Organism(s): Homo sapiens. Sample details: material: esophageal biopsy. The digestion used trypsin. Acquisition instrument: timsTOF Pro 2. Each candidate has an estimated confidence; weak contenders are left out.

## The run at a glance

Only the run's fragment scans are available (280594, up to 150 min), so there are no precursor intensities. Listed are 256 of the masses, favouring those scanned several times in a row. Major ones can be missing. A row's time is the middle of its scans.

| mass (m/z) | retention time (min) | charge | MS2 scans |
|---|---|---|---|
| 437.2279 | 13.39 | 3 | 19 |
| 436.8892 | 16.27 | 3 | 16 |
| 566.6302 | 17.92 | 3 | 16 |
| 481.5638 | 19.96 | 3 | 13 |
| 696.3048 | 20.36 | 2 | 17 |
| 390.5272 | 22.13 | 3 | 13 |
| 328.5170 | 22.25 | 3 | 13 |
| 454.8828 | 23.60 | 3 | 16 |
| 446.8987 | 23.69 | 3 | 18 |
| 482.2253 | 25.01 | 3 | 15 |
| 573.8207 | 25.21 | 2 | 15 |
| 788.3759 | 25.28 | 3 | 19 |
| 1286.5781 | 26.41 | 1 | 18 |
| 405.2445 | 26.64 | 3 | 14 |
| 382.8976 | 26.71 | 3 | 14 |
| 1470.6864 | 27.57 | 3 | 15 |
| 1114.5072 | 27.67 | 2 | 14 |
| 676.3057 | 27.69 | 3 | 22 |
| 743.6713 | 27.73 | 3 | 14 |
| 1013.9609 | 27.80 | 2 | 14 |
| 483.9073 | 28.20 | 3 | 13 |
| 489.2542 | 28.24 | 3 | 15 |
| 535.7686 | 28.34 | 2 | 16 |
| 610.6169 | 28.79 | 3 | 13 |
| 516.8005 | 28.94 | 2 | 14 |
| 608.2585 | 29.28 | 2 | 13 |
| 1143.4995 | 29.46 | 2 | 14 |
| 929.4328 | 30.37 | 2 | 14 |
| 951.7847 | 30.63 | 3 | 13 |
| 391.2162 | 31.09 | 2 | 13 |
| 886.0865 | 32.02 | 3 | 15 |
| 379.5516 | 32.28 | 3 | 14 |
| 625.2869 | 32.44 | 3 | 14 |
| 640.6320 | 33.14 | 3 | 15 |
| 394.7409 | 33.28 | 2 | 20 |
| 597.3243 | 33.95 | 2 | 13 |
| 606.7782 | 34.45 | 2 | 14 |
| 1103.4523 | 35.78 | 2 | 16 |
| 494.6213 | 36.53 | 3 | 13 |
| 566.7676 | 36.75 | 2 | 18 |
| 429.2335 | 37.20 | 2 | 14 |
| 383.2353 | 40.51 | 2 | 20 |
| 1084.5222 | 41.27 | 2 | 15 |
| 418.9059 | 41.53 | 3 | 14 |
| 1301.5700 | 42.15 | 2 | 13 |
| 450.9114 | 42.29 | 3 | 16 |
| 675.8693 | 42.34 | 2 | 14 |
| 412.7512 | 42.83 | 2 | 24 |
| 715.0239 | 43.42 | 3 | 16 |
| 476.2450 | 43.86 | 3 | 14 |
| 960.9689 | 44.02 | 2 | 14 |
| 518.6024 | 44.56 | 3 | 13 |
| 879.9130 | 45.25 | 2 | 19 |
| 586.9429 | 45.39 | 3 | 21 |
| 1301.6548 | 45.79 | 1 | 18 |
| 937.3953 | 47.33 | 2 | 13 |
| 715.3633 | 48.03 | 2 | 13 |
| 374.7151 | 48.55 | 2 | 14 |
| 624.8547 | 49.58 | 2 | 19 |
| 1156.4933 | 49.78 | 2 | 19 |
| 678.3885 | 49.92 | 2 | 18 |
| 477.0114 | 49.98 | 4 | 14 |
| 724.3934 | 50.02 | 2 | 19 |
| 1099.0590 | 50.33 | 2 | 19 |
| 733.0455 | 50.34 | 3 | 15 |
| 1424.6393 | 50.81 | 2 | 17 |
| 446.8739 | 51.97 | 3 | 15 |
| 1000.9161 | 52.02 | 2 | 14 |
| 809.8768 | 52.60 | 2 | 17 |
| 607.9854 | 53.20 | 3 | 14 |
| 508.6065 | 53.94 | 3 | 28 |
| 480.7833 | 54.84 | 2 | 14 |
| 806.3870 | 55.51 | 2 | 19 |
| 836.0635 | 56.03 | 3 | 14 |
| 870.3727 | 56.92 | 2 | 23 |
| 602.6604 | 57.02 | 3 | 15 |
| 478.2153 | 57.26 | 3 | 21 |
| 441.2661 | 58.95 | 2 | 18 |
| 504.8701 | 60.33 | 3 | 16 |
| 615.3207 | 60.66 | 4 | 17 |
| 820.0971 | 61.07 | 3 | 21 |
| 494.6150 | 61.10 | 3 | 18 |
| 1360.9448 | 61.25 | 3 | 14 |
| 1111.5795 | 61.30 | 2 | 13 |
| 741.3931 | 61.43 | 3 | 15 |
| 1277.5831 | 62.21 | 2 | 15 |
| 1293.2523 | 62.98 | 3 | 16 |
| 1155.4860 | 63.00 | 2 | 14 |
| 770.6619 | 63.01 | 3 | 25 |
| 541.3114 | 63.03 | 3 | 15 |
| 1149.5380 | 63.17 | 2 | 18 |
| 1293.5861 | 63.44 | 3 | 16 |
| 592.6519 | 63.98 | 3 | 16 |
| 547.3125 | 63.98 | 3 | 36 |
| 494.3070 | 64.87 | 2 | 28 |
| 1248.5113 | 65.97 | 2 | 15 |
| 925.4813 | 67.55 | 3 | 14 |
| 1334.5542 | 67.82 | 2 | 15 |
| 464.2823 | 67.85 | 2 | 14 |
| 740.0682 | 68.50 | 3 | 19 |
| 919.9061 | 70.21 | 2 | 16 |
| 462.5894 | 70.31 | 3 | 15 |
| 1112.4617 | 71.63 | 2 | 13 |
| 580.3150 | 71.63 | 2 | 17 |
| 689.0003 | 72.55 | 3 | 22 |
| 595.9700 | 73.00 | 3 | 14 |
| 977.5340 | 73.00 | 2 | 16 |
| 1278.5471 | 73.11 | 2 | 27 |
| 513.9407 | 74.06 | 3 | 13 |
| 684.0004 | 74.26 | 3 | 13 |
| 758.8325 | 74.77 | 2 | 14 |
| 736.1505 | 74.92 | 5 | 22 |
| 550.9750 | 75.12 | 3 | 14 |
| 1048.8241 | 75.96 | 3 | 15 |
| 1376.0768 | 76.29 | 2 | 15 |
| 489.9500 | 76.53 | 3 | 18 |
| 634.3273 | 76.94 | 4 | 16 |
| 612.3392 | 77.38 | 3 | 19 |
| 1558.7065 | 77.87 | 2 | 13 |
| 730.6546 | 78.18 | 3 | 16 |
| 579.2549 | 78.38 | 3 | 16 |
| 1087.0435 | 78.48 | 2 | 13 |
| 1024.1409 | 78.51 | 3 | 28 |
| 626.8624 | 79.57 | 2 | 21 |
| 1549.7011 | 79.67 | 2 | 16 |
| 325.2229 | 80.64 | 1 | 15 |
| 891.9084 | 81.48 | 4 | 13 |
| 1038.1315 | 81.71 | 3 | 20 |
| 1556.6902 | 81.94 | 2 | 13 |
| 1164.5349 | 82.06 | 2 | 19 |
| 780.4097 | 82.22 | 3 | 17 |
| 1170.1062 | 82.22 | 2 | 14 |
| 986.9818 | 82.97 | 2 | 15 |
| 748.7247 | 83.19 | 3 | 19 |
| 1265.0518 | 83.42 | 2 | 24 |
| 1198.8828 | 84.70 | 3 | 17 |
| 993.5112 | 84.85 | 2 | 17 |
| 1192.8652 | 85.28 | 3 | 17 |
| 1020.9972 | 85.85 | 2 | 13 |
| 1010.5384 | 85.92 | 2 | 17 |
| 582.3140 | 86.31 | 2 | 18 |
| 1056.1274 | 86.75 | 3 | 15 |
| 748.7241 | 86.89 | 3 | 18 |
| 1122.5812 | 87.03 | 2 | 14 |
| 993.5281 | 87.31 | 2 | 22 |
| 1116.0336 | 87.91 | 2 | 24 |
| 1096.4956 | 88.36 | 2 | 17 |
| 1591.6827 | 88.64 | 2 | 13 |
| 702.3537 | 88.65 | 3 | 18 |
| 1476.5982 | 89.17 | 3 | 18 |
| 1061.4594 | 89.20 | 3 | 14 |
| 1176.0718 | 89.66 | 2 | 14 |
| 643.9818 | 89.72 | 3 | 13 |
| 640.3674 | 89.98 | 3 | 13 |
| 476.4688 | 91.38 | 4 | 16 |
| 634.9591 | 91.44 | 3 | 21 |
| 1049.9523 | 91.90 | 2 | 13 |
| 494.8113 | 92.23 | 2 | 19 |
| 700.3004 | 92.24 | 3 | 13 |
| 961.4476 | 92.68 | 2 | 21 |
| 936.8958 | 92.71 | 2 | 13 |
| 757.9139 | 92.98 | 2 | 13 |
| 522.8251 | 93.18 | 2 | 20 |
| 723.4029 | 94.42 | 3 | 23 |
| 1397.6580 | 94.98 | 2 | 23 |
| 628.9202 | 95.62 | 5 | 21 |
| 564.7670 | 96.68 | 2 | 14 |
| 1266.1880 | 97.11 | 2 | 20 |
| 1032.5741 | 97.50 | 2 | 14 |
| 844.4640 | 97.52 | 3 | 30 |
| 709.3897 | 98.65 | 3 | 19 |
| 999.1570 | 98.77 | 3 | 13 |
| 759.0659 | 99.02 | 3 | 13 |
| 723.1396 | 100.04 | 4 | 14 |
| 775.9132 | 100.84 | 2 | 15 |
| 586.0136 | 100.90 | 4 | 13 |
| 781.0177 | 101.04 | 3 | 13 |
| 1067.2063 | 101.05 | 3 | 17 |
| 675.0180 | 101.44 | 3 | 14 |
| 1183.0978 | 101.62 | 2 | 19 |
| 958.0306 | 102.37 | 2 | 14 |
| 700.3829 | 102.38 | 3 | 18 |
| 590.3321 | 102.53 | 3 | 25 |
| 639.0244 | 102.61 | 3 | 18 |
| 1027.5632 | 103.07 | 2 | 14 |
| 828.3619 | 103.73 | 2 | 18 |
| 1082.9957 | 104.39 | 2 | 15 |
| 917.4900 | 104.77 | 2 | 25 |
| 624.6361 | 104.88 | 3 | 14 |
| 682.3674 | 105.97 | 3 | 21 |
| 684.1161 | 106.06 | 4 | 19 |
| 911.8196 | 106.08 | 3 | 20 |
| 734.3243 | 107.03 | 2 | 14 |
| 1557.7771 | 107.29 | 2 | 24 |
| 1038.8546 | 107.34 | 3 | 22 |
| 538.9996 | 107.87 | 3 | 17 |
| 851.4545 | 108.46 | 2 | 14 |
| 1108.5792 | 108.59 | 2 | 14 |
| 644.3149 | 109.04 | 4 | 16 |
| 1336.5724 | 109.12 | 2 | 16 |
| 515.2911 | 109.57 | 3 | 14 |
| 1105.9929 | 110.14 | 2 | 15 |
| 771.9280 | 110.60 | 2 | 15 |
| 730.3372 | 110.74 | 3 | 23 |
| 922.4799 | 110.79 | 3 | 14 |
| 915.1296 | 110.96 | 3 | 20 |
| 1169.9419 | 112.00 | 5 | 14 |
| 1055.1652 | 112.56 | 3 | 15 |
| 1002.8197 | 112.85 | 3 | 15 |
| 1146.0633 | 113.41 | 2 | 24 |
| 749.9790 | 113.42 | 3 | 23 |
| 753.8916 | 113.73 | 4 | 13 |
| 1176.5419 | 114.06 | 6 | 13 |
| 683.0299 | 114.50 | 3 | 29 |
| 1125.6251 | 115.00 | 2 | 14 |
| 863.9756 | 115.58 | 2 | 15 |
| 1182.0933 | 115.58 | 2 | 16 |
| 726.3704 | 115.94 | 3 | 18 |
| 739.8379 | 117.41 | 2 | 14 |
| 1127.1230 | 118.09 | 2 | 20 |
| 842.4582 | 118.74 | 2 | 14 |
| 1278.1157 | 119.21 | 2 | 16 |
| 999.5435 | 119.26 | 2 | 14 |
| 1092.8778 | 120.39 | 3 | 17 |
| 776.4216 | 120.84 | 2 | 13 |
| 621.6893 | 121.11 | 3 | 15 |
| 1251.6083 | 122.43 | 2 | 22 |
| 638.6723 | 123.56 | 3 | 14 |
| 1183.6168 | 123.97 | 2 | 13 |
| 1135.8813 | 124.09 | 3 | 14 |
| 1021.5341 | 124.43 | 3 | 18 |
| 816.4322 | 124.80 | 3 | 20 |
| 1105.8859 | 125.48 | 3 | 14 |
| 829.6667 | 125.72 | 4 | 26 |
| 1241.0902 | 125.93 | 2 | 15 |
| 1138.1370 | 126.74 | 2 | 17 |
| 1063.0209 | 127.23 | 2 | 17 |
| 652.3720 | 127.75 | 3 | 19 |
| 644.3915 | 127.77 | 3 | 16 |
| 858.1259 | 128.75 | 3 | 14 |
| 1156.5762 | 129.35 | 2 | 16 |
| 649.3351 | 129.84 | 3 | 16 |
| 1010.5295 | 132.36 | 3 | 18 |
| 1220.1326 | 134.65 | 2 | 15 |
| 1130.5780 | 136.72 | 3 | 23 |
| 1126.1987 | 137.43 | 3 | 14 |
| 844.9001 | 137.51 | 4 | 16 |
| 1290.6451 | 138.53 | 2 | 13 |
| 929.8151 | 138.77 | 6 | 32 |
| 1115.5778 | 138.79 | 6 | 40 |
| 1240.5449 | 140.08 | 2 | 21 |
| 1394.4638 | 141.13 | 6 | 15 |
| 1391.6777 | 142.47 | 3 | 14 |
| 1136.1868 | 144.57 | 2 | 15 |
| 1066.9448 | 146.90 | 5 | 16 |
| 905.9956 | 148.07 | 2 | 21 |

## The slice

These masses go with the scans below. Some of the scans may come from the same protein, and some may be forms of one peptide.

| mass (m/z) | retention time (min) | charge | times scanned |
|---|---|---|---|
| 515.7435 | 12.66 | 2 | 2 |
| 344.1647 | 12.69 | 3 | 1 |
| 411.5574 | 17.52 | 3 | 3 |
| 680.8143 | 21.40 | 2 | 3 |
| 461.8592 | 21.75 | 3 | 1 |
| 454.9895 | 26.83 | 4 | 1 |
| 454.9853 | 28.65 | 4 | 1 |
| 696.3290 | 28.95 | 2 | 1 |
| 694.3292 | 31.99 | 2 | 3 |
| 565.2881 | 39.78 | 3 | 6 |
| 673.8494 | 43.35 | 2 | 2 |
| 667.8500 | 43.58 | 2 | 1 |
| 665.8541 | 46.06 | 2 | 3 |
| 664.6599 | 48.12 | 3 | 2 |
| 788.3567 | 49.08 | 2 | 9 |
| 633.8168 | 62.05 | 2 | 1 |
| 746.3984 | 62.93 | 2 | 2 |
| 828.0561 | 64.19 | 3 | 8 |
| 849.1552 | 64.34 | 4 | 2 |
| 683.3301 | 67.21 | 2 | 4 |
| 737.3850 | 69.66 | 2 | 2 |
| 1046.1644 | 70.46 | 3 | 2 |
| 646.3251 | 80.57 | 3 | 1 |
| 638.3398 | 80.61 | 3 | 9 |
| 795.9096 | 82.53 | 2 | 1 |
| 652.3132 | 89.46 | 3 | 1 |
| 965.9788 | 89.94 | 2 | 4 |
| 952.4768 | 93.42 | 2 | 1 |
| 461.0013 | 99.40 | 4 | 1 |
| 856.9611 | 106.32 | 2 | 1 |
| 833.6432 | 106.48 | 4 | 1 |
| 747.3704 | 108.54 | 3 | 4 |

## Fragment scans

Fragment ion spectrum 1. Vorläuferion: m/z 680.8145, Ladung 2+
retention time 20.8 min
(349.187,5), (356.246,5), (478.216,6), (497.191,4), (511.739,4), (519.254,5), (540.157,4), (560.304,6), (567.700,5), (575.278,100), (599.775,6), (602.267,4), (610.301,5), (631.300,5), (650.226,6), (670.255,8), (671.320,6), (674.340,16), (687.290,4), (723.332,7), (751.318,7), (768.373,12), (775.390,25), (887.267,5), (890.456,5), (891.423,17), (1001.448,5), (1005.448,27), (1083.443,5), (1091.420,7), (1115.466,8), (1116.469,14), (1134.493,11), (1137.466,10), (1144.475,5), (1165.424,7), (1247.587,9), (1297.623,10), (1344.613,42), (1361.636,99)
Assignment: LNQDDTVPESSR (fairly high, 90%)
Source protein: Periplakin (PPL, O60437)
Labelled peaks:
- y3, 349.19
- y5, 575.28
- b6-17, 670.26
- y6, 674.34
- b6, 687.29
- y7, 775.39
- y9, 1005.45
- y10-17, 1116.47

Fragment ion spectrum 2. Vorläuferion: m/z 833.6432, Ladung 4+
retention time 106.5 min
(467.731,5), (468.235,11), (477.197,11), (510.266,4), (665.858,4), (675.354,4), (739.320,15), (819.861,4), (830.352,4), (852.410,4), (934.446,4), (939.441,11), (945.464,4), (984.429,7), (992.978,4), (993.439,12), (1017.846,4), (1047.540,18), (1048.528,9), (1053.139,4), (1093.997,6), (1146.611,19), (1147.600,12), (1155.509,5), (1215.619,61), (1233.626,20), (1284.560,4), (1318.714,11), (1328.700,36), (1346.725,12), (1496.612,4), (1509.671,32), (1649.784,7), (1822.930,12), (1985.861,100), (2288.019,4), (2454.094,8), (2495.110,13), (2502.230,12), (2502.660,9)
Assignment: GHDHVLQFLVSIPSYEPQETDSLSQM(ox)ETK (fairly high, 90%)
Source protein: Periplakin (PPL, O60437)
Labelled peaks:
- b8^2, 467.73
- PSYE internal, 477.20
- y6, 739.32
- y14^2, 819.86
- y7, 852.41
- b8, 934.45
- y8, 939.44
- y17-18^2, 984.43
- y17^2, 993.44
- b9, 1047.54
- b10, 1146.61
- y10, 1155.51
- b11-18, 1215.62
- b11, 1233.63
- y11, 1284.56
- b12-18, 1328.70
- b12, 1346.73
- y13, 1509.67
- b16, 1822.93
- y17, 1985.86

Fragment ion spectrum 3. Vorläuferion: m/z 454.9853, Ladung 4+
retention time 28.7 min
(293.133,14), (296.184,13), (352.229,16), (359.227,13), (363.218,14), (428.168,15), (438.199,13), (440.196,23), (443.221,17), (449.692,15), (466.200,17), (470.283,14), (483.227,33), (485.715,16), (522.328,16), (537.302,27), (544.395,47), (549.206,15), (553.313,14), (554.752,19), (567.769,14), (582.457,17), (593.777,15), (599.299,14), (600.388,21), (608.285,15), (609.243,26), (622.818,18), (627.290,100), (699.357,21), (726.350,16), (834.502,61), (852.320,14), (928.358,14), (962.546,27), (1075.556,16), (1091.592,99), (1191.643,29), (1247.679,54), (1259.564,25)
Assignment: NRPDSGVEEAW(diox)KIRK (low, 40%)
Source protein: Periplakin (PPL, O60437), if the peptide is right
Labelled peaks:
- b4-17, 466.20
- b4, 483.23
- y4, 544.40
- b6, 627.29
- b7, 726.35
- y7, 962.55
- y8, 1091.59
- y10, 1247.68

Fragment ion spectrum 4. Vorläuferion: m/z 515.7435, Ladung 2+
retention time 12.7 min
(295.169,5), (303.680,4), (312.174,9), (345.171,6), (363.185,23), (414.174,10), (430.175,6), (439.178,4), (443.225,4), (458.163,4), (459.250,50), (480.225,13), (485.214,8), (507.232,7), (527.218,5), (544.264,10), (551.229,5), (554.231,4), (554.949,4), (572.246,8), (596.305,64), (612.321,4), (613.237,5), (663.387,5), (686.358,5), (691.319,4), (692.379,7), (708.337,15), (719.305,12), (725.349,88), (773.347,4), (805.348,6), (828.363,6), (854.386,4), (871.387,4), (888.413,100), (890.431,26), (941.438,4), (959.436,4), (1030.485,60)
Assignment: AAYEHFHR (high, 99%)
Source protein: Periplakin (PPL, O60437)
Labelled peaks:
- y2, 312.17
- EHF internal, 414.17
- YEH internal, 430.18
- y3, 459.25
- y7^2, 480.23
- precursor-17^2, 507.23
- b5-18, 554.23
- b5, 572.25
- y4, 596.31
- a6, 691.32
- b6, 719.31
- y5, 725.35
- y6-17, 871.39
- y6, 888.41
- y7-18, 941.44
- y7, 959.44
- precursor, 1030.49

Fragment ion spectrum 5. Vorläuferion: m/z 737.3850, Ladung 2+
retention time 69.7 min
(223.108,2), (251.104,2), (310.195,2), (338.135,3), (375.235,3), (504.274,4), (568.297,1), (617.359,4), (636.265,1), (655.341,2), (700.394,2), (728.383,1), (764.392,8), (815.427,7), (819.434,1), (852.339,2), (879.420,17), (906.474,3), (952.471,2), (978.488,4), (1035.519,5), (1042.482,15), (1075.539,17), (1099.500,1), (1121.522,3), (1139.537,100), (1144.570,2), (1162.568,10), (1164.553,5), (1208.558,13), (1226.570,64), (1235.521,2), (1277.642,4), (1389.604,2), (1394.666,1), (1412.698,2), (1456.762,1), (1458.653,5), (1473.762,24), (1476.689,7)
Assignment: PVLEESFQQLQR (fairly high, 90%)
Source protein: Periplakin (PPL, O60437)
Labelled peaks:
- b5, 568.30
- b6, 655.34
- precursor-18^2, 728.38
- y6, 819.43
- y7, 906.47
- y8, 1035.52
- y9, 1164.55
- y10, 1277.64
- precursor, 1473.76

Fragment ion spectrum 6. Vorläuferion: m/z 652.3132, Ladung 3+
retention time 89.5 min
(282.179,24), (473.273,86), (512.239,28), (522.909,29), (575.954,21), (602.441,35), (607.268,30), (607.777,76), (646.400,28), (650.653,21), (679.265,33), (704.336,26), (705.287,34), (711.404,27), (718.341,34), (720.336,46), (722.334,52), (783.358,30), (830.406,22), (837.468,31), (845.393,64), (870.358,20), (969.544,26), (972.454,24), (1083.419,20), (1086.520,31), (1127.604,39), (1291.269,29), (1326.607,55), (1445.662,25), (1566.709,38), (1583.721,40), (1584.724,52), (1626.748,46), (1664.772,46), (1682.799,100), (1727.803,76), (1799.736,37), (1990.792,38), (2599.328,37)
Assignment: EVVQEILQFQEDPQTK and an aluminium ion in place of three protons (+23.958 Da), position not fixed by the fragments (low, 40%)
Source protein: Periplakin (PPL, O60437), if the peptide is right
Labelled peaks:
- y4, 473.27
- b6, 722.33
- y7, 845.39

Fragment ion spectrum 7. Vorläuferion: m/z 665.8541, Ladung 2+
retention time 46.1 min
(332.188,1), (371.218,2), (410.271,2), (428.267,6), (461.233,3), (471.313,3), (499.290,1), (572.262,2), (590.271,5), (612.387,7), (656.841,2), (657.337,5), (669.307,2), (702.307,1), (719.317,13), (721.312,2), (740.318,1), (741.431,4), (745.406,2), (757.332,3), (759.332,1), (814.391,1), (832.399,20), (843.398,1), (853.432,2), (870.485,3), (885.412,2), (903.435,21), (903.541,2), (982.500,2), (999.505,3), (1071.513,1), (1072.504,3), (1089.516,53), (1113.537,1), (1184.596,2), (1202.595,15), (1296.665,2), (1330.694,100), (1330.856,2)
Assignment: KIWALEEENAK (high, 99%)
Source protein: Periplakin (PPL, O60437)
Labelled peaks:
- y3, 332.19
- b6^2, 371.22
- b3, 428.27
- y4, 461.23
- y5-18, 572.26
- y5, 590.27
- b5, 612.39
- precursor-18^2, 656.84
- precursor-17^2, 657.34
- y6-17, 702.31
- y6, 719.32
- b6, 741.43
- y7-18, 814.39
- y7, 832.40
- b7-17, 853.43
- b7, 870.49
- y8-18, 885.41
- y8, 903.44
- b8-17, 982.50
- b8, 999.51
- y9-18, 1071.51
- y9-17, 1072.50
- y9, 1089.52
- b9, 1113.54
- b10, 1184.60
- y10, 1202.60
- precursor, 1330.69

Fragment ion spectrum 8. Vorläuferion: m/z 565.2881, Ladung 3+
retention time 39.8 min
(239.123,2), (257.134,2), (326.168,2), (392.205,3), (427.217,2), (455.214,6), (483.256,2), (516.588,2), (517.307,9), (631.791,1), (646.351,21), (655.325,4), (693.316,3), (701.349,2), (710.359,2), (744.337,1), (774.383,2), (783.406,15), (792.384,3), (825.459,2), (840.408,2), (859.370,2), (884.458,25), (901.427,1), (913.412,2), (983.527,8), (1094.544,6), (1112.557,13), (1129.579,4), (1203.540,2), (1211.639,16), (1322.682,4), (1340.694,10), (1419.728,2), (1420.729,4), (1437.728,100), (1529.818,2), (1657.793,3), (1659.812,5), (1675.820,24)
Assignment: QQPEVEVTHETLQR (high, 99%)
Source protein: Periplakin (PPL, O60437)
Labelled peaks:
- PEV internal, 326.17
- y6^2, 392.21
- PEVE internal, 455.21
- y8-18^2, 483.26
- y4, 517.31
- y5, 646.35
- PEVEVT internal, 655.33
- b6-18, 693.32
- y12-18^2, 710.36
- y13-18^2, 774.38
- y6, 783.41
- b7-18, 792.38
- y7, 884.46
- y8, 983.53
- y9-18, 1094.54
- y9, 1112.56
- y10, 1211.64
- y11-18, 1322.68
- y11, 1340.69
- y12-18, 1419.73
- y12-17, 1420.73
- y12, 1437.73

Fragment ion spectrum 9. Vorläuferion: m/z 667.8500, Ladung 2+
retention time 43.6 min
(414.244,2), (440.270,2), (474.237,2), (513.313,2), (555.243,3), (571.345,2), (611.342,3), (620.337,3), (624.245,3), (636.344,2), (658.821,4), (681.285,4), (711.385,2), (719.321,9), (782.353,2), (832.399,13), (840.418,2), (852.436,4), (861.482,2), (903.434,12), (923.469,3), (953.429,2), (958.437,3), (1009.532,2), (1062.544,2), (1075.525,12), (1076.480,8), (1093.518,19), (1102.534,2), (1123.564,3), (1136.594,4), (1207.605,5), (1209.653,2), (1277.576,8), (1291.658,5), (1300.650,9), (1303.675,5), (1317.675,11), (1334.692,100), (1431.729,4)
Assignment: KIW(kyn)ALEEENAK (low, 40%)
Source protein: Periplakin (PPL, O60437), if the peptide is right
Labelled peaks:
- b3-18, 414.24
- y6, 719.32
- y7, 832.40
- y8, 903.43
- y9-18, 1075.53
- y9-17, 1076.48
- y9, 1093.52
- precursor, 1334.69

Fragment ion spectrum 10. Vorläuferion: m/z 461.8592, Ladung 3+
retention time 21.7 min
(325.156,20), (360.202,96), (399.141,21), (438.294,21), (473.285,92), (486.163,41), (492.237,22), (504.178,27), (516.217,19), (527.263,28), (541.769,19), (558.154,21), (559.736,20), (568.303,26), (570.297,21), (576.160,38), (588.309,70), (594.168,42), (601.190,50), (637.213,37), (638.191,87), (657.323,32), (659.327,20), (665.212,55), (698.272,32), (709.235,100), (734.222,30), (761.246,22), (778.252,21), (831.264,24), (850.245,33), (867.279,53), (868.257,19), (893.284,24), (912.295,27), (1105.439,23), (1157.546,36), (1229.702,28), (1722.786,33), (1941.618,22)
Assignment: TENPGDASDLQGR with an aluminium ion in place of three protons (+23.958 Da) (unlocalised) (low, 40%)
Source protein: Periplakin (PPL, O60437), if the peptide is right
Labelled peaks:
- y3, 360.20
- y4, 473.29
- y5-18, 570.30
- y5, 588.31
- b6, 638.19
- y6-18, 657.32
- b7, 709.24
- b8-18, 778.25
- b9-18, 893.28

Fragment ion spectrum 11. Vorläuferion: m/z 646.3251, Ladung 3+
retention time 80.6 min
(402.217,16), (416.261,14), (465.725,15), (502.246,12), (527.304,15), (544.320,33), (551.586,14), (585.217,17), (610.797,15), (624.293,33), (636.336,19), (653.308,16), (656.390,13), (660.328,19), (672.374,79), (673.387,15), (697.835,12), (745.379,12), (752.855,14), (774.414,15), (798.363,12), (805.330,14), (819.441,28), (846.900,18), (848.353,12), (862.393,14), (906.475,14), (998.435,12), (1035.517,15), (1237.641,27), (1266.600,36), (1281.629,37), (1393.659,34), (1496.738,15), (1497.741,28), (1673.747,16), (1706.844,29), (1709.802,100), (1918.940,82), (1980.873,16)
Relative to scan 5, this peptide measures about 463.20 Da heavier. Recurring here: that scan's y6, y7 and y8.
Assignment: KVPDPVLEESFQQLQR and an aluminium ion in place of three protons (+23.958 Da), position not fixed by the fragments (fairly high, 90%)
Source protein: Periplakin (PPL, O60437)
Labelled peaks:
- y3, 416.26
- y4, 544.32
- b11-18^2, 624.29
- b6, 660.33
- y5, 672.37
- b13-17^2, 752.86
- y13-17^2, 798.36
- y6, 819.44
- y14-17^2, 846.90
- y7, 906.48
- y8, 1035.52
- b12, 1393.66
- y14, 1709.80

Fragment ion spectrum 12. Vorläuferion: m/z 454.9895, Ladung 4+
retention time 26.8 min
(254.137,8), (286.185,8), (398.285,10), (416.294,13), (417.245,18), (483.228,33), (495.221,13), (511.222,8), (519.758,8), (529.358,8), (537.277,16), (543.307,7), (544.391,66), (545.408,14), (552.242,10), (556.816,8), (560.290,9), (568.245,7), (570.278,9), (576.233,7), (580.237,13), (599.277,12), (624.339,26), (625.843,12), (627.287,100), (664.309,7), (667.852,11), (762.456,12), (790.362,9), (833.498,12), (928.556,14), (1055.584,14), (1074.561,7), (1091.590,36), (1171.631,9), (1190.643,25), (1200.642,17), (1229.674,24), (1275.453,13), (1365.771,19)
Assignment: NRPDSGVEEAW(diox)KIRK (fairly high, 90%)
Source protein: Periplakin (PPL, O60437)
Labelled peaks:
- y2-17, 286.19
- y3-18, 398.29
- y3, 416.29
- y6^2, 417.25
- b4, 483.23
- y8-18^2, 537.28
- y4, 544.39
- b5-18, 552.24
- y10^2, 624.34
- b6, 627.29
- y11^2, 667.85
- y5, 762.46
- y6, 833.50
- y8-17, 1074.56
- y8, 1091.59
- y9, 1190.64
- y10-18, 1229.67

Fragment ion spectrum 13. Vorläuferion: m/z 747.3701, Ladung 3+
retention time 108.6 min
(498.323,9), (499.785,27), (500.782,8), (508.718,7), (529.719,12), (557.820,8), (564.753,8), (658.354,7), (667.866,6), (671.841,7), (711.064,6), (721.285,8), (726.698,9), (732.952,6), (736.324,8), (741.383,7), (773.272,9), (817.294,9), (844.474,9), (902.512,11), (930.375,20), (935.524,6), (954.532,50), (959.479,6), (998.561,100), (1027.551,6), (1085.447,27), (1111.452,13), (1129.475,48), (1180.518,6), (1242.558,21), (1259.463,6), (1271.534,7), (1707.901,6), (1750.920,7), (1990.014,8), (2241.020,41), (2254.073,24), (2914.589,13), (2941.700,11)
Assignment: STAEGEAFIQALPGSGTTPLLR with an aluminium ion in place of three protons (+23.958 Da) (unlocalised) (low, 40%)
Source protein: Periplakin (PPL, O60437), if the peptide is right
Labelled peaks:
- y10^2, 499.79
- b8, 817.29
- b9, 930.38
- y10, 998.56
- b11, 1129.48
- b12, 1242.56

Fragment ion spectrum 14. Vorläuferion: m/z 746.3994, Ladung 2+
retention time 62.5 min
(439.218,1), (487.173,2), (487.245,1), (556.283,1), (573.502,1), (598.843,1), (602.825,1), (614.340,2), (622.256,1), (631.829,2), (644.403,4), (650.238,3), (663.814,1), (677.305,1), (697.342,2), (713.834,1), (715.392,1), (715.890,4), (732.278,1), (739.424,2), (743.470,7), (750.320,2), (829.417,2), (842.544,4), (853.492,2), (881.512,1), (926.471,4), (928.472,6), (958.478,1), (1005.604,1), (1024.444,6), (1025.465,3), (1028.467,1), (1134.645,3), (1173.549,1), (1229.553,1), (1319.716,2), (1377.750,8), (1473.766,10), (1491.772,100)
Assignment: DGGQEYVVKEVLR (fairly high, 90%)
Source protein: Periplakin (PPL, O60437)
Labelled peaks:
- b5, 487.17
- y5, 644.40
- b6, 650.24
- b7-17, 732.28
- y6, 743.47
- y7, 842.54
- y8, 1005.60
- y9, 1134.65
- y11, 1319.72
- precursor, 1491.77

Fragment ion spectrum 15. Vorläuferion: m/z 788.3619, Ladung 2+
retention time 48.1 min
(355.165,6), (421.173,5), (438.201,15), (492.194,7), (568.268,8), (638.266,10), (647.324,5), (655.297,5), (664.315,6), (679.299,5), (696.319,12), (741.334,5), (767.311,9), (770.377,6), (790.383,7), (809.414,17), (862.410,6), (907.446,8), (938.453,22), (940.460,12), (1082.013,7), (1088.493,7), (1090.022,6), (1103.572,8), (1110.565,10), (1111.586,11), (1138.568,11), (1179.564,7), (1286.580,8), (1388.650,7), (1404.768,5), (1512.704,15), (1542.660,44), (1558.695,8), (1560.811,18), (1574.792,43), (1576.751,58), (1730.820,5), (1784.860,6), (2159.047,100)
Assignment: LQNDPQLEAEYQQ (fairly high, 90%)
Source protein: Periplakin (PPL, O60437)
Labelled peaks:
- y3-17, 421.17
- y3, 438.20
- b5, 568.27
- y5, 638.27
- b6-17, 679.30
- b6, 696.32
- y6, 767.31
- b7, 809.41
- y7-18, 862.41
- b8, 938.45
- y9-17, 1088.49

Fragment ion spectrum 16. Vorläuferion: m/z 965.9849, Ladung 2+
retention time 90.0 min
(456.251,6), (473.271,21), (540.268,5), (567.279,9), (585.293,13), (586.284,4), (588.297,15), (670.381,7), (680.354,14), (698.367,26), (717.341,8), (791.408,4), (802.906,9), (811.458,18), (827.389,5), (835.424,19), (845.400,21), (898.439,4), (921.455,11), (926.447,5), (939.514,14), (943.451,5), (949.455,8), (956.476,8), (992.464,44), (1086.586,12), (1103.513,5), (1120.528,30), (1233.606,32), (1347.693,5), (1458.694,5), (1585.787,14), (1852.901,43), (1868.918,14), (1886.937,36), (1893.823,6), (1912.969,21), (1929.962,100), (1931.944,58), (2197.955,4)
Assignment: EVVQEILQFQEDPQTK (high, 99%)
Source protein: Periplakin (PPL, O60437)
Labelled peaks:
- b4, 456.25
- y4, 473.27
- b5-18, 567.28
- b5, 585.29
- y5, 588.30
- a6, 670.38
- b6-18, 680.35
- b6, 698.37
- y6, 717.34
- b7, 811.46
- y7-18, 827.39
- y7, 845.40
- b8, 939.51
- y8, 992.46
- b9, 1086.59
- y9-17, 1103.51
- y9, 1120.53
- y10, 1233.61
- b12, 1458.69
- y13-18, 1585.79

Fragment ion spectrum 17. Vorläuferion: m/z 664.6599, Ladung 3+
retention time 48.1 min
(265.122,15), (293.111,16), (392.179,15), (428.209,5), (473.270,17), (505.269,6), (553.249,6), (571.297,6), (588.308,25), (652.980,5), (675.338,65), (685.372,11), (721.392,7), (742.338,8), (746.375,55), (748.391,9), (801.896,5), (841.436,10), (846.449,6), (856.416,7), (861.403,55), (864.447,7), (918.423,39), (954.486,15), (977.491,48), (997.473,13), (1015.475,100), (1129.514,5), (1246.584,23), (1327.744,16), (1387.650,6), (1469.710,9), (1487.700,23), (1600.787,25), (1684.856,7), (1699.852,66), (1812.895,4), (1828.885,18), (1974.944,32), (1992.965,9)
Assignment: YEVLKTENPGDASDLQGR (high, 99%)
Source protein: Periplakin (PPL, O60437)
Labelled peaks:
- b2, 293.11
- b3, 392.18
- b4, 505.27
- y5, 588.31
- y6, 675.34
- y7, 746.38
- y8, 861.40
- y9, 918.42
- b8, 977.49
- y10-18, 997.47
- y10, 1015.48
- y11, 1129.51
- b11, 1246.58
- y14, 1487.70
- y15, 1600.79
- y16, 1699.85
- y17, 1828.89

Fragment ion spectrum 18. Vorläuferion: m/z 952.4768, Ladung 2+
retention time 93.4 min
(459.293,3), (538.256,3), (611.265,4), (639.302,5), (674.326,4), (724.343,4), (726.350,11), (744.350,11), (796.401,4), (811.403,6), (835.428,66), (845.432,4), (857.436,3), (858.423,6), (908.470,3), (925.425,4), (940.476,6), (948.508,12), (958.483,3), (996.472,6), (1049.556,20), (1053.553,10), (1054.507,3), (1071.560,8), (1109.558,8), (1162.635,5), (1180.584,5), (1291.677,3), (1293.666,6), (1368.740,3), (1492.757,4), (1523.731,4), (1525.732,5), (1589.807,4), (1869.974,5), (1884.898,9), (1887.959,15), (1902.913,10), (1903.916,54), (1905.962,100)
Assignment: PTDPEALALADSLGSQYR (fairly high, 85%)
Source protein: Periplakin (PPL, O60437)
Labelled peaks:
- b6, 611.27
- b7, 724.34
- b9, 908.47
- y8, 925.43
- y9, 996.47
- y10, 1109.56
- y11, 1180.58
- y12, 1293.67
- precursor, 1903.92

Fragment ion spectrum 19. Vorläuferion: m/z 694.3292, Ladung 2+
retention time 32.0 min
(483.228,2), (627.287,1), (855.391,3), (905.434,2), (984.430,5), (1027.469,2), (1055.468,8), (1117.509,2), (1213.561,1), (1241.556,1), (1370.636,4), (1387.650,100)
Assignment: NRPDSGVEEAWK (high, 99%)
Source protein: Periplakin (PPL, O60437)
Labelled peaks:
- b4, 483.23
- b6, 627.29
- b8, 855.39
- y8, 905.43
- b9, 984.43
- a10, 1027.47
- b10, 1055.47
- y10, 1117.51
- b11, 1241.56
- precursor, 1387.65

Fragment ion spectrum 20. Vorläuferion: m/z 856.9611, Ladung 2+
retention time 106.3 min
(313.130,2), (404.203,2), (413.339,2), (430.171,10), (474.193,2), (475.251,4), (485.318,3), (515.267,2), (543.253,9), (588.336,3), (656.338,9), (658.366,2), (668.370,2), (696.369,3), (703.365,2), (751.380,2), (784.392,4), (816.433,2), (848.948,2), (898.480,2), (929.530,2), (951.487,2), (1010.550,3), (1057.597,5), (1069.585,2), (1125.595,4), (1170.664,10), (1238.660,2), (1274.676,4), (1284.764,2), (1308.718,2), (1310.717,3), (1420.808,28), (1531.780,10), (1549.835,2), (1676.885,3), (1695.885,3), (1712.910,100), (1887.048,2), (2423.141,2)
Assignment: YEHLLQLLDLAQEK (high, 99%)
Source protein: Periplakin (PPL, O60437)
Labelled peaks:
- b3, 430.17
- y4, 475.25
- b4, 543.25
- y5, 588.34
- b5, 656.34
- y6, 703.37
- b6, 784.39
- y7, 816.43
- y8, 929.53
- b8, 1010.55
- y9, 1057.60
- b9, 1125.60
- y10, 1170.66
- b10, 1238.66
- y12, 1420.81
- y13, 1549.84
- precursor, 1712.91

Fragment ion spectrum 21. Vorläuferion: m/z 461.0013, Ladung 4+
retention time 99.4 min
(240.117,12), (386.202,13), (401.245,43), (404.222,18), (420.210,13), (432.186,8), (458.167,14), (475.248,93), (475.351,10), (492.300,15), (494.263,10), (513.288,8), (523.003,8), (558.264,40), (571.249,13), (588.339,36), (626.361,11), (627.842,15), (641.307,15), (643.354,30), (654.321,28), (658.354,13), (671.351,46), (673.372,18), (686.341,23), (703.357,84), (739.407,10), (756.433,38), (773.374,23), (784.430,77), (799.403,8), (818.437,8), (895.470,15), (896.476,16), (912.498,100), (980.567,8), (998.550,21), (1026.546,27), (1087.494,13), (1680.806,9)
Relative to scan 20, this peptide measures about 128.07 Da heavier. Shared peaks include scan 20's y4, y5 and y6.
Assignment: KYEHLLQLLDLAQEK (fairly high, 90%)
Source protein: Periplakin (PPL, O60437)
Labelled peaks:
- y3-18, 386.20
- y4, 475.25
- b8^2, 513.29
- b4, 558.26
- y5, 588.34
- a5, 643.35
- b5-17, 654.32
- b5, 671.35
- y6-17, 686.34
- y6, 703.36
- a6, 756.43
- b6, 784.43
- y7-17, 799.40
- b7-17, 895.47
- b7-17 iso1, 896.48
- b7, 912.50

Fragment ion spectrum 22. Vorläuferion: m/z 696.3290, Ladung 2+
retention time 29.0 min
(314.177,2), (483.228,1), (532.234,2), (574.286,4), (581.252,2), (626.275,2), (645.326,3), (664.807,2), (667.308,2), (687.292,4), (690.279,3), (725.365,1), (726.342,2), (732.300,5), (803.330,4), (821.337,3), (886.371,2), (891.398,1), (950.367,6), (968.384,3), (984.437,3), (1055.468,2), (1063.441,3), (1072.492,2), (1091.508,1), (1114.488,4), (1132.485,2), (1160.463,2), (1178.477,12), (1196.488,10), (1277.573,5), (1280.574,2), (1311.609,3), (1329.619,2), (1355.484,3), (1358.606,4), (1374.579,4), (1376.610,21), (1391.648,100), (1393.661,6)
Assignment: no confident match

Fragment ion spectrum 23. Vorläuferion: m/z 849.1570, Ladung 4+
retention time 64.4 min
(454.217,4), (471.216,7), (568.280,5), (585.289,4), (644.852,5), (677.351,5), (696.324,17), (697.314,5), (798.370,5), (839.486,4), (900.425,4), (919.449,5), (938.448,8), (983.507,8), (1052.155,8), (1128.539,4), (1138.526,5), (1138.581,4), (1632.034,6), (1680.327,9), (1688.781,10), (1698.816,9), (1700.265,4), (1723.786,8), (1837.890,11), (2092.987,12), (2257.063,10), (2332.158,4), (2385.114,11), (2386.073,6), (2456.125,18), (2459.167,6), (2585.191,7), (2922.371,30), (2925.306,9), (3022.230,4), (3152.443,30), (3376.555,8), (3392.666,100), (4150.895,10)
Assignment: LQNDPQLEAEYQQLQEDHQRQDQLR(me)EK (very low, 5%) or LQNDPQLEAEYQQLQEDHQR(me)QDQLREK (very low, 5%) or LQNDPQLEAEYQQLQEDHQRQDQLRE(me)K (very low, 5%) or LQNDPQLEAEYQQLQE(me)DHQRQDQLREK (very low, 5%)
Too few site-determining ions to place the modification firmly.
Source protein: Periplakin (PPL, O60437), if the peptide is right
Labelled peaks (best match):
- b4, 471.22
- b5, 568.28
- b6, 696.32
- b8, 938.45
- y17^2, 1128.54
- b10, 1138.53
- y16, 2092.99
- y18, 2385.11
- y19, 2456.13
- y20, 2585.19
- y25, 3152.44

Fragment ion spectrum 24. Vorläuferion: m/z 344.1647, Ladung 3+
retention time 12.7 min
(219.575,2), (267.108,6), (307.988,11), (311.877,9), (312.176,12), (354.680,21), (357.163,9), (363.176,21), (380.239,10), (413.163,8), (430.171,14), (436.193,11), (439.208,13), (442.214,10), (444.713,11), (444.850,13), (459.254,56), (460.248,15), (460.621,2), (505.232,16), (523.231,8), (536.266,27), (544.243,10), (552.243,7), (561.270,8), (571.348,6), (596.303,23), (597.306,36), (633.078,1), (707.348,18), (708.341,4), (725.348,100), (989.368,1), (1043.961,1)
Same neutral mass as scan 4, at another charge and at about the same time. Shared peaks include that scan's y2, y3, y4 and y5.
Assignment: AAYEHFHR (high, 99%)
Source protein: Periplakin (PPL, O60437)
Labelled peaks:
- EH internal, 267.11
- y2, 312.18
- y5^2, 363.18
- YEH internal, 430.17
- y6-17^2, 436.19
- y3-17, 442.21
- y6^2, 444.71
- y3, 459.25
- y4, 596.30
- y5-18, 707.35
- y5, 725.35

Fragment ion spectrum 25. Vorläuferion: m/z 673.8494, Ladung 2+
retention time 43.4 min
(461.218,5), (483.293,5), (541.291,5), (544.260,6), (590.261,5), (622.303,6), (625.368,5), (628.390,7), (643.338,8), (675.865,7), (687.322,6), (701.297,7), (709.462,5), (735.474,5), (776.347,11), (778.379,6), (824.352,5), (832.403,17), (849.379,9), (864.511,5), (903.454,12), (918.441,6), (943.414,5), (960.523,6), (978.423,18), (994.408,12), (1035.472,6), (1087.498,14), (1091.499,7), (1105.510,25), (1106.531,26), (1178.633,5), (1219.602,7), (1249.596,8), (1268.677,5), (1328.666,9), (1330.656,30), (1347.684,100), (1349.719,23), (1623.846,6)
Assignment: KIW(ox)ALEEENAK (low, 40%)
Source protein: Periplakin (PPL, O60437), if the peptide is right
Labelled peaks:
- y9-18^2, 544.26
- b5, 628.39
- y6-18, 701.30
- y7, 832.40
- y8, 903.45
- y9-18, 1087.50
- y9, 1105.51

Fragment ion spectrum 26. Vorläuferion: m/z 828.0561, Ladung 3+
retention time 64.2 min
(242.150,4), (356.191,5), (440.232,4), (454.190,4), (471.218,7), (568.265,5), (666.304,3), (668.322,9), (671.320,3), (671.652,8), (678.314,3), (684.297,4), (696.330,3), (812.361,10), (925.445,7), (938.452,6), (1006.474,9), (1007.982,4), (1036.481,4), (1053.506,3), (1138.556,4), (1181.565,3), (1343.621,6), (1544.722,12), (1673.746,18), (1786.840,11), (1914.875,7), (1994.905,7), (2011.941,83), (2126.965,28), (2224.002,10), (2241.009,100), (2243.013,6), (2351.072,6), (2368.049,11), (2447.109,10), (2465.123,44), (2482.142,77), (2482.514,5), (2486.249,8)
Against scan 15, the neutral mass is about 906.44 Da heavier. Shared peaks include scan 15's b5, b6 and b8. Shifted by that mass: scan 15's y5 to 1544.72 (y12 here), y6 to 1673.75 (y13 here).
Assignment: LQNDPQLEAEYQQLQEDHQR (high, 99%)
Source protein: Periplakin (PPL, O60437)
Labelled peaks:
- b2, 242.15
- b3, 356.19
- y3, 440.23
- b4-17, 454.19
- b4, 471.22
- b5, 568.27
- PQLEAE internal, 668.32
- b6-18, 678.31
- y5, 684.30
- b6, 696.33
- y6, 812.36
- y7, 925.45
- b8, 938.45
- y16^2, 1006.47
- y8-17, 1036.48
- y8, 1053.51
- y9, 1181.57
- y12, 1544.72
- y13, 1673.75
- y14, 1786.84
- y15, 1914.88
- y16-17, 1994.91
- y16, 2011.94
- y17, 2126.97
- y18-17, 2224.00
- y18, 2241.01
- y19-18, 2351.07
- precursor, 2482.14

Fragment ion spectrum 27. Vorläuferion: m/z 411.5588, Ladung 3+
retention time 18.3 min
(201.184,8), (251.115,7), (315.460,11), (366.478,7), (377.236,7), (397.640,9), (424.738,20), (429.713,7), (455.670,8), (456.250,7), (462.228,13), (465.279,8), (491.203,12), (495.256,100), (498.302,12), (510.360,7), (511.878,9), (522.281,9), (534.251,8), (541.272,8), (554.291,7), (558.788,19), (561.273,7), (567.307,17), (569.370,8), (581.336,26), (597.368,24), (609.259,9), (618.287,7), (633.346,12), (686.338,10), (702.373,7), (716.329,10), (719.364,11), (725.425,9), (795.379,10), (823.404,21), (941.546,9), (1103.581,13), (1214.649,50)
Assignment: VREIVRPDPK + an aluminium ion in place of three protons (+23.958 Da) (site open) (fairly high, 90%)
Source protein: Periplakin (PPL, O60437)
Labelled peaks:
- b6^2, 377.24
- y7^2, 424.74
- b8^2, 495.26
- b4, 498.30
- y9-17^2, 558.79
- y9^2, 567.31
- a5, 569.37
- b5, 597.37
- y5-18, 618.29

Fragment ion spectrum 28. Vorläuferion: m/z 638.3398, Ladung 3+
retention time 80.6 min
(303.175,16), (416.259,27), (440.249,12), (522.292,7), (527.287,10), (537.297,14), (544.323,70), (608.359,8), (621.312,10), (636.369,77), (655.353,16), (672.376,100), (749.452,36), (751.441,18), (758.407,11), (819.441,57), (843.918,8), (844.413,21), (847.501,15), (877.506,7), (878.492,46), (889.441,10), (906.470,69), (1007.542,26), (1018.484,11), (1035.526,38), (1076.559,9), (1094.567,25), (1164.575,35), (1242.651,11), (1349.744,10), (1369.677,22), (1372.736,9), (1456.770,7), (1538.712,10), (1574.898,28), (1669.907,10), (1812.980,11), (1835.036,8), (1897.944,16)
Against scan 11, this peptide measures about 23.96 Da lighter. Shared peaks include scan 11's y3, y4, y5, y6, y7 and y8. Moved by the same mass: scan 11's b6 to 636.37, b12 to 1369.68.
Assignment: KVPDPVLEESFQQLQR (high, 99%)
Source protein: Periplakin (PPL, O60437)
Labelled peaks:
- y2, 303.18
- y3, 416.26
- b4, 440.25
- PDPVL internal, 522.29
- y4-17, 527.29
- b5, 537.30
- y4, 544.32
- b11^2, 621.31
- b6, 636.37
- y5-17, 655.35
- y5, 672.38
- b7, 749.45
- y6, 819.44
- b8, 878.49
- y7-17, 889.44
- y7, 906.47
- b9, 1007.54
- y8-17, 1018.48
- y8, 1035.53
- b10-18, 1076.56
- b10, 1094.57
- y9, 1164.58
- b12, 1369.68

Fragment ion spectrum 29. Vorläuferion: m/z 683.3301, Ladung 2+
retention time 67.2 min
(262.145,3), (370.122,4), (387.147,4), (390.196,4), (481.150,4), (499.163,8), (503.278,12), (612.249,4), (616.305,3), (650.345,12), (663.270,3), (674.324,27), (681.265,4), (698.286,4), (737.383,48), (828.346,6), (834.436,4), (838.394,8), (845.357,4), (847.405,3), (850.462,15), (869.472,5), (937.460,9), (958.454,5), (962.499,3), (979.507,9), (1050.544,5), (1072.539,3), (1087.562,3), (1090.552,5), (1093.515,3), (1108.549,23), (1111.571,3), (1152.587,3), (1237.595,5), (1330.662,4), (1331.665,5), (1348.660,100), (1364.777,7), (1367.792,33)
Assignment: QEEELSFLQDK (high, 99%)
Source protein: Periplakin (PPL, O60437)
Labelled peaks:
- y2, 262.15
- b3-17, 370.12
- b3, 387.15
- y3, 390.20
- b4-17, 499.16
- y4, 503.28
- b5-17, 612.25
- y5, 650.35
- precursor-18^2, 674.32
- b6-18, 698.29
- y6, 737.38
- b7-18, 845.36
- y7, 850.46
- b8-18, 958.45
- y8-17, 962.50
- y8, 979.51
- y9-18, 1090.55
- y9, 1108.55
- y10, 1237.60

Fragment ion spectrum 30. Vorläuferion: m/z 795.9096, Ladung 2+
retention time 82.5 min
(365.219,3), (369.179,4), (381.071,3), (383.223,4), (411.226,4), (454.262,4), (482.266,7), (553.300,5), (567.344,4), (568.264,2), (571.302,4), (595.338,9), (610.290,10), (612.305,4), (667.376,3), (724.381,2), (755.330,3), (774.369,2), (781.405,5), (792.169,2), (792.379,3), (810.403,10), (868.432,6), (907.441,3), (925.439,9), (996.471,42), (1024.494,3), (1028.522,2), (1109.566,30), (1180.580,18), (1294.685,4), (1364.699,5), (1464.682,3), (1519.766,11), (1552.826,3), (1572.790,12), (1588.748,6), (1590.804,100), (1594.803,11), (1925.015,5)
Relative to scan 18, the neutral mass is about 313.13 Da lighter. Shared peaks include that scan's y8, y9, y10 and y11. Moved by the same mass: scan 18's b9 to 595.34 (b6 here).
Assignment: PEALALADSLGSQYR (high, 99%)
Source protein: Periplakin (PPL, O60437)
Labelled peaks:
- b4, 411.23
- a5, 454.26
- b5, 482.27
- a6, 567.34
- b6, 595.34
- y5, 610.29
- b8, 781.41
- y7, 810.40
- b9, 868.43
- y8-18, 907.44
- y8, 925.44
- y9, 996.47
- y10, 1109.57
- y11, 1180.58
- y13, 1364.70
- precursor, 1590.80

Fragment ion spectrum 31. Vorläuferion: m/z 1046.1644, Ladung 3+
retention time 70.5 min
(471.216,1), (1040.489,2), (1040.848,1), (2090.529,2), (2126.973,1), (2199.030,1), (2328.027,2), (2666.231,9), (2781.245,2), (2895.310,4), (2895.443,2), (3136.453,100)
Assignment: LQNDPQLEAEYQQLQEDHQR(me)QDQLR (very low, 5%) or LQNDPQLEAEYQQLQE(me)DHQRQDQLR (very low, 5%) or LQNDPQLEAE(me)YQQLQEDHQRQDQLR (very low, 5%) or LQNDPQLE(me)AEYQQLQEDHQRQDQLR (very low, 5%)
Too few site-determining ions to place the modification firmly.
Source protein: Periplakin (PPL, O60437), if the peptide is right
Labelled peaks (best match):
- b4, 471.22
- precursor-17^3, 1040.49
- y17, 2199.03
- y23, 2895.31

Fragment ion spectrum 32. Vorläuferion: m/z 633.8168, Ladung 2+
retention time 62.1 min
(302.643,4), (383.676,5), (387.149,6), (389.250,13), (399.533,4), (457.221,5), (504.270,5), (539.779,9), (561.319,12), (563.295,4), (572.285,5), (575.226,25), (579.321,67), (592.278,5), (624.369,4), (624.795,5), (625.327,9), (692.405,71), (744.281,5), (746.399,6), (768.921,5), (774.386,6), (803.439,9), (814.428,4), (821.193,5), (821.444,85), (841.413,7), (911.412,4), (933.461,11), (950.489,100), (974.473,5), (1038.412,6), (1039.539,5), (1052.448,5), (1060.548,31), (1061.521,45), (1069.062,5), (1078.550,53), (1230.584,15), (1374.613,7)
Assignment: STQEEIW(kyn)TLR (fairly high, 90%)
Source protein: Periplakin (PPL, O60437)
Labelled peaks:
- QEE internal, 387.15
- y3, 389.25
- y8^2, 539.78
- y4-18, 561.32
- b5, 575.23
- y4, 579.32
- y5, 692.41
- y6-18, 803.44
- y6, 821.44
- y7-17, 933.46
- y7, 950.49
- y8-18, 1060.55
- y8-17, 1061.52
- y8, 1078.55

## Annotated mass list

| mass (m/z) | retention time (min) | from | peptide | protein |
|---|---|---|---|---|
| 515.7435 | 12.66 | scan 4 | AAYEHFHR | PPL |
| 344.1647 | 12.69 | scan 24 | AAYEHFHR | PPL |
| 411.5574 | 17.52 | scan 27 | VREIVRPDPK + an aluminium ion in place of three protons (+23.958 Da) (site open) | PPL |
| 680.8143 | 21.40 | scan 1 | LNQDDTVPESSR | PPL |
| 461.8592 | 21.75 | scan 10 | TENPGDASDLQGR with an aluminium ion in place of three protons (+23.958 Da) (unlocalised) (only a guess) | PPL, if the peptide is right |
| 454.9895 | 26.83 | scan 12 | NRPDSGVEEAW(diox)KIRK | PPL |
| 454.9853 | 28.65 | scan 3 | NRPDSGVEEAW(diox)KIRK (only a guess) | PPL, if the peptide is right |
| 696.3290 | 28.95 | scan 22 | unknown | - |
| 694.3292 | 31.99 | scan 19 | NRPDSGVEEAWK | PPL |
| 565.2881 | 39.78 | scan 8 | QQPEVEVTHETLQR | PPL |
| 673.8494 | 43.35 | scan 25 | KIW(ox)ALEEENAK (only a guess) | PPL, if the peptide is right |
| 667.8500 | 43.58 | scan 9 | KIW(kyn)ALEEENAK (only a guess) | PPL, if the peptide is right |
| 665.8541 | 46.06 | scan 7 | KIWALEEENAK | PPL |
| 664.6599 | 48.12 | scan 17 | YEVLKTENPGDASDLQGR | PPL |
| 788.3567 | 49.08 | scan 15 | LQNDPQLEAEYQQ | PPL |
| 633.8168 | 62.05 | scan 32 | STQEEIW(kyn)TLR | PPL |
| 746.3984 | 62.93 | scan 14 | DGGQEYVVKEVLR | PPL |
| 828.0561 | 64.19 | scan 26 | LQNDPQLEAEYQQLQEDHQR | PPL |
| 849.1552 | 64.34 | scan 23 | LQNDPQLEAEYQQLQEDHQRQDQLR(me)EK (only a guess) | PPL, if the peptide is right |
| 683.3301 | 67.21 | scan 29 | QEEELSFLQDK | PPL |
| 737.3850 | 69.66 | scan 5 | PVLEESFQQLQR | PPL |
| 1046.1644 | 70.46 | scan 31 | LQNDPQLEAEYQQLQEDHQR(me)QDQLR (only a guess) | PPL, if the peptide is right |
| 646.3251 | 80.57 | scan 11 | KVPDPVLEESFQQLQR with an aluminium ion in place of three protons (+23.958 Da) (unlocalised) | PPL |
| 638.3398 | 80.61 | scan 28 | KVPDPVLEESFQQLQR | PPL |
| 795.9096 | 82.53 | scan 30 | PEALALADSLGSQYR | PPL |
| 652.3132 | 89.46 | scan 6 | EVVQEILQFQEDPQTK with an aluminium ion in place of three protons (+23.958 Da); the site is not settled (only a guess) | PPL, if the peptide is right |
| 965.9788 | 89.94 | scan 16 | EVVQEILQFQEDPQTK | PPL |
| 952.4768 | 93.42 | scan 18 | PTDPEALALADSLGSQYR | PPL |
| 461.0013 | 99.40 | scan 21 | KYEHLLQLLDLAQEK | PPL |
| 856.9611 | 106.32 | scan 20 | YEHLLQLLDLAQEK | PPL |
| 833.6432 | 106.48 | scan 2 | GHDHVLQFLVSIPSYEPQETDSLSQM(ox)ETK | PPL |
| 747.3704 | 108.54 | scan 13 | STAEGEAFIQALPGSGTTPLLR with an aluminium ion in place of three protons (+23.958 Da) (unlocalised) (only a guess) | PPL, if the peptide is right |

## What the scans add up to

- Scans 1, 2, 4, 5, 7, 8, 11, 12, 14, 15, 16, 17, 18, 19, 20, 21, 24, 26, 27, 28, 29, 30 and 32: 21 peptides of Periplakin (PPL, O60437). These scans cover residues 454-471, 488-505, 596-610, 635-646, 730-766, 869-897, 915-924, 940-955, 987-999, 1060-1079, 1087-1097, 1157-1167, 1174-1183 and 1290-1305 of its 1756 residues. Scans 3, 6, 9, 10, 13, 23, 25 and 31 may belong here too.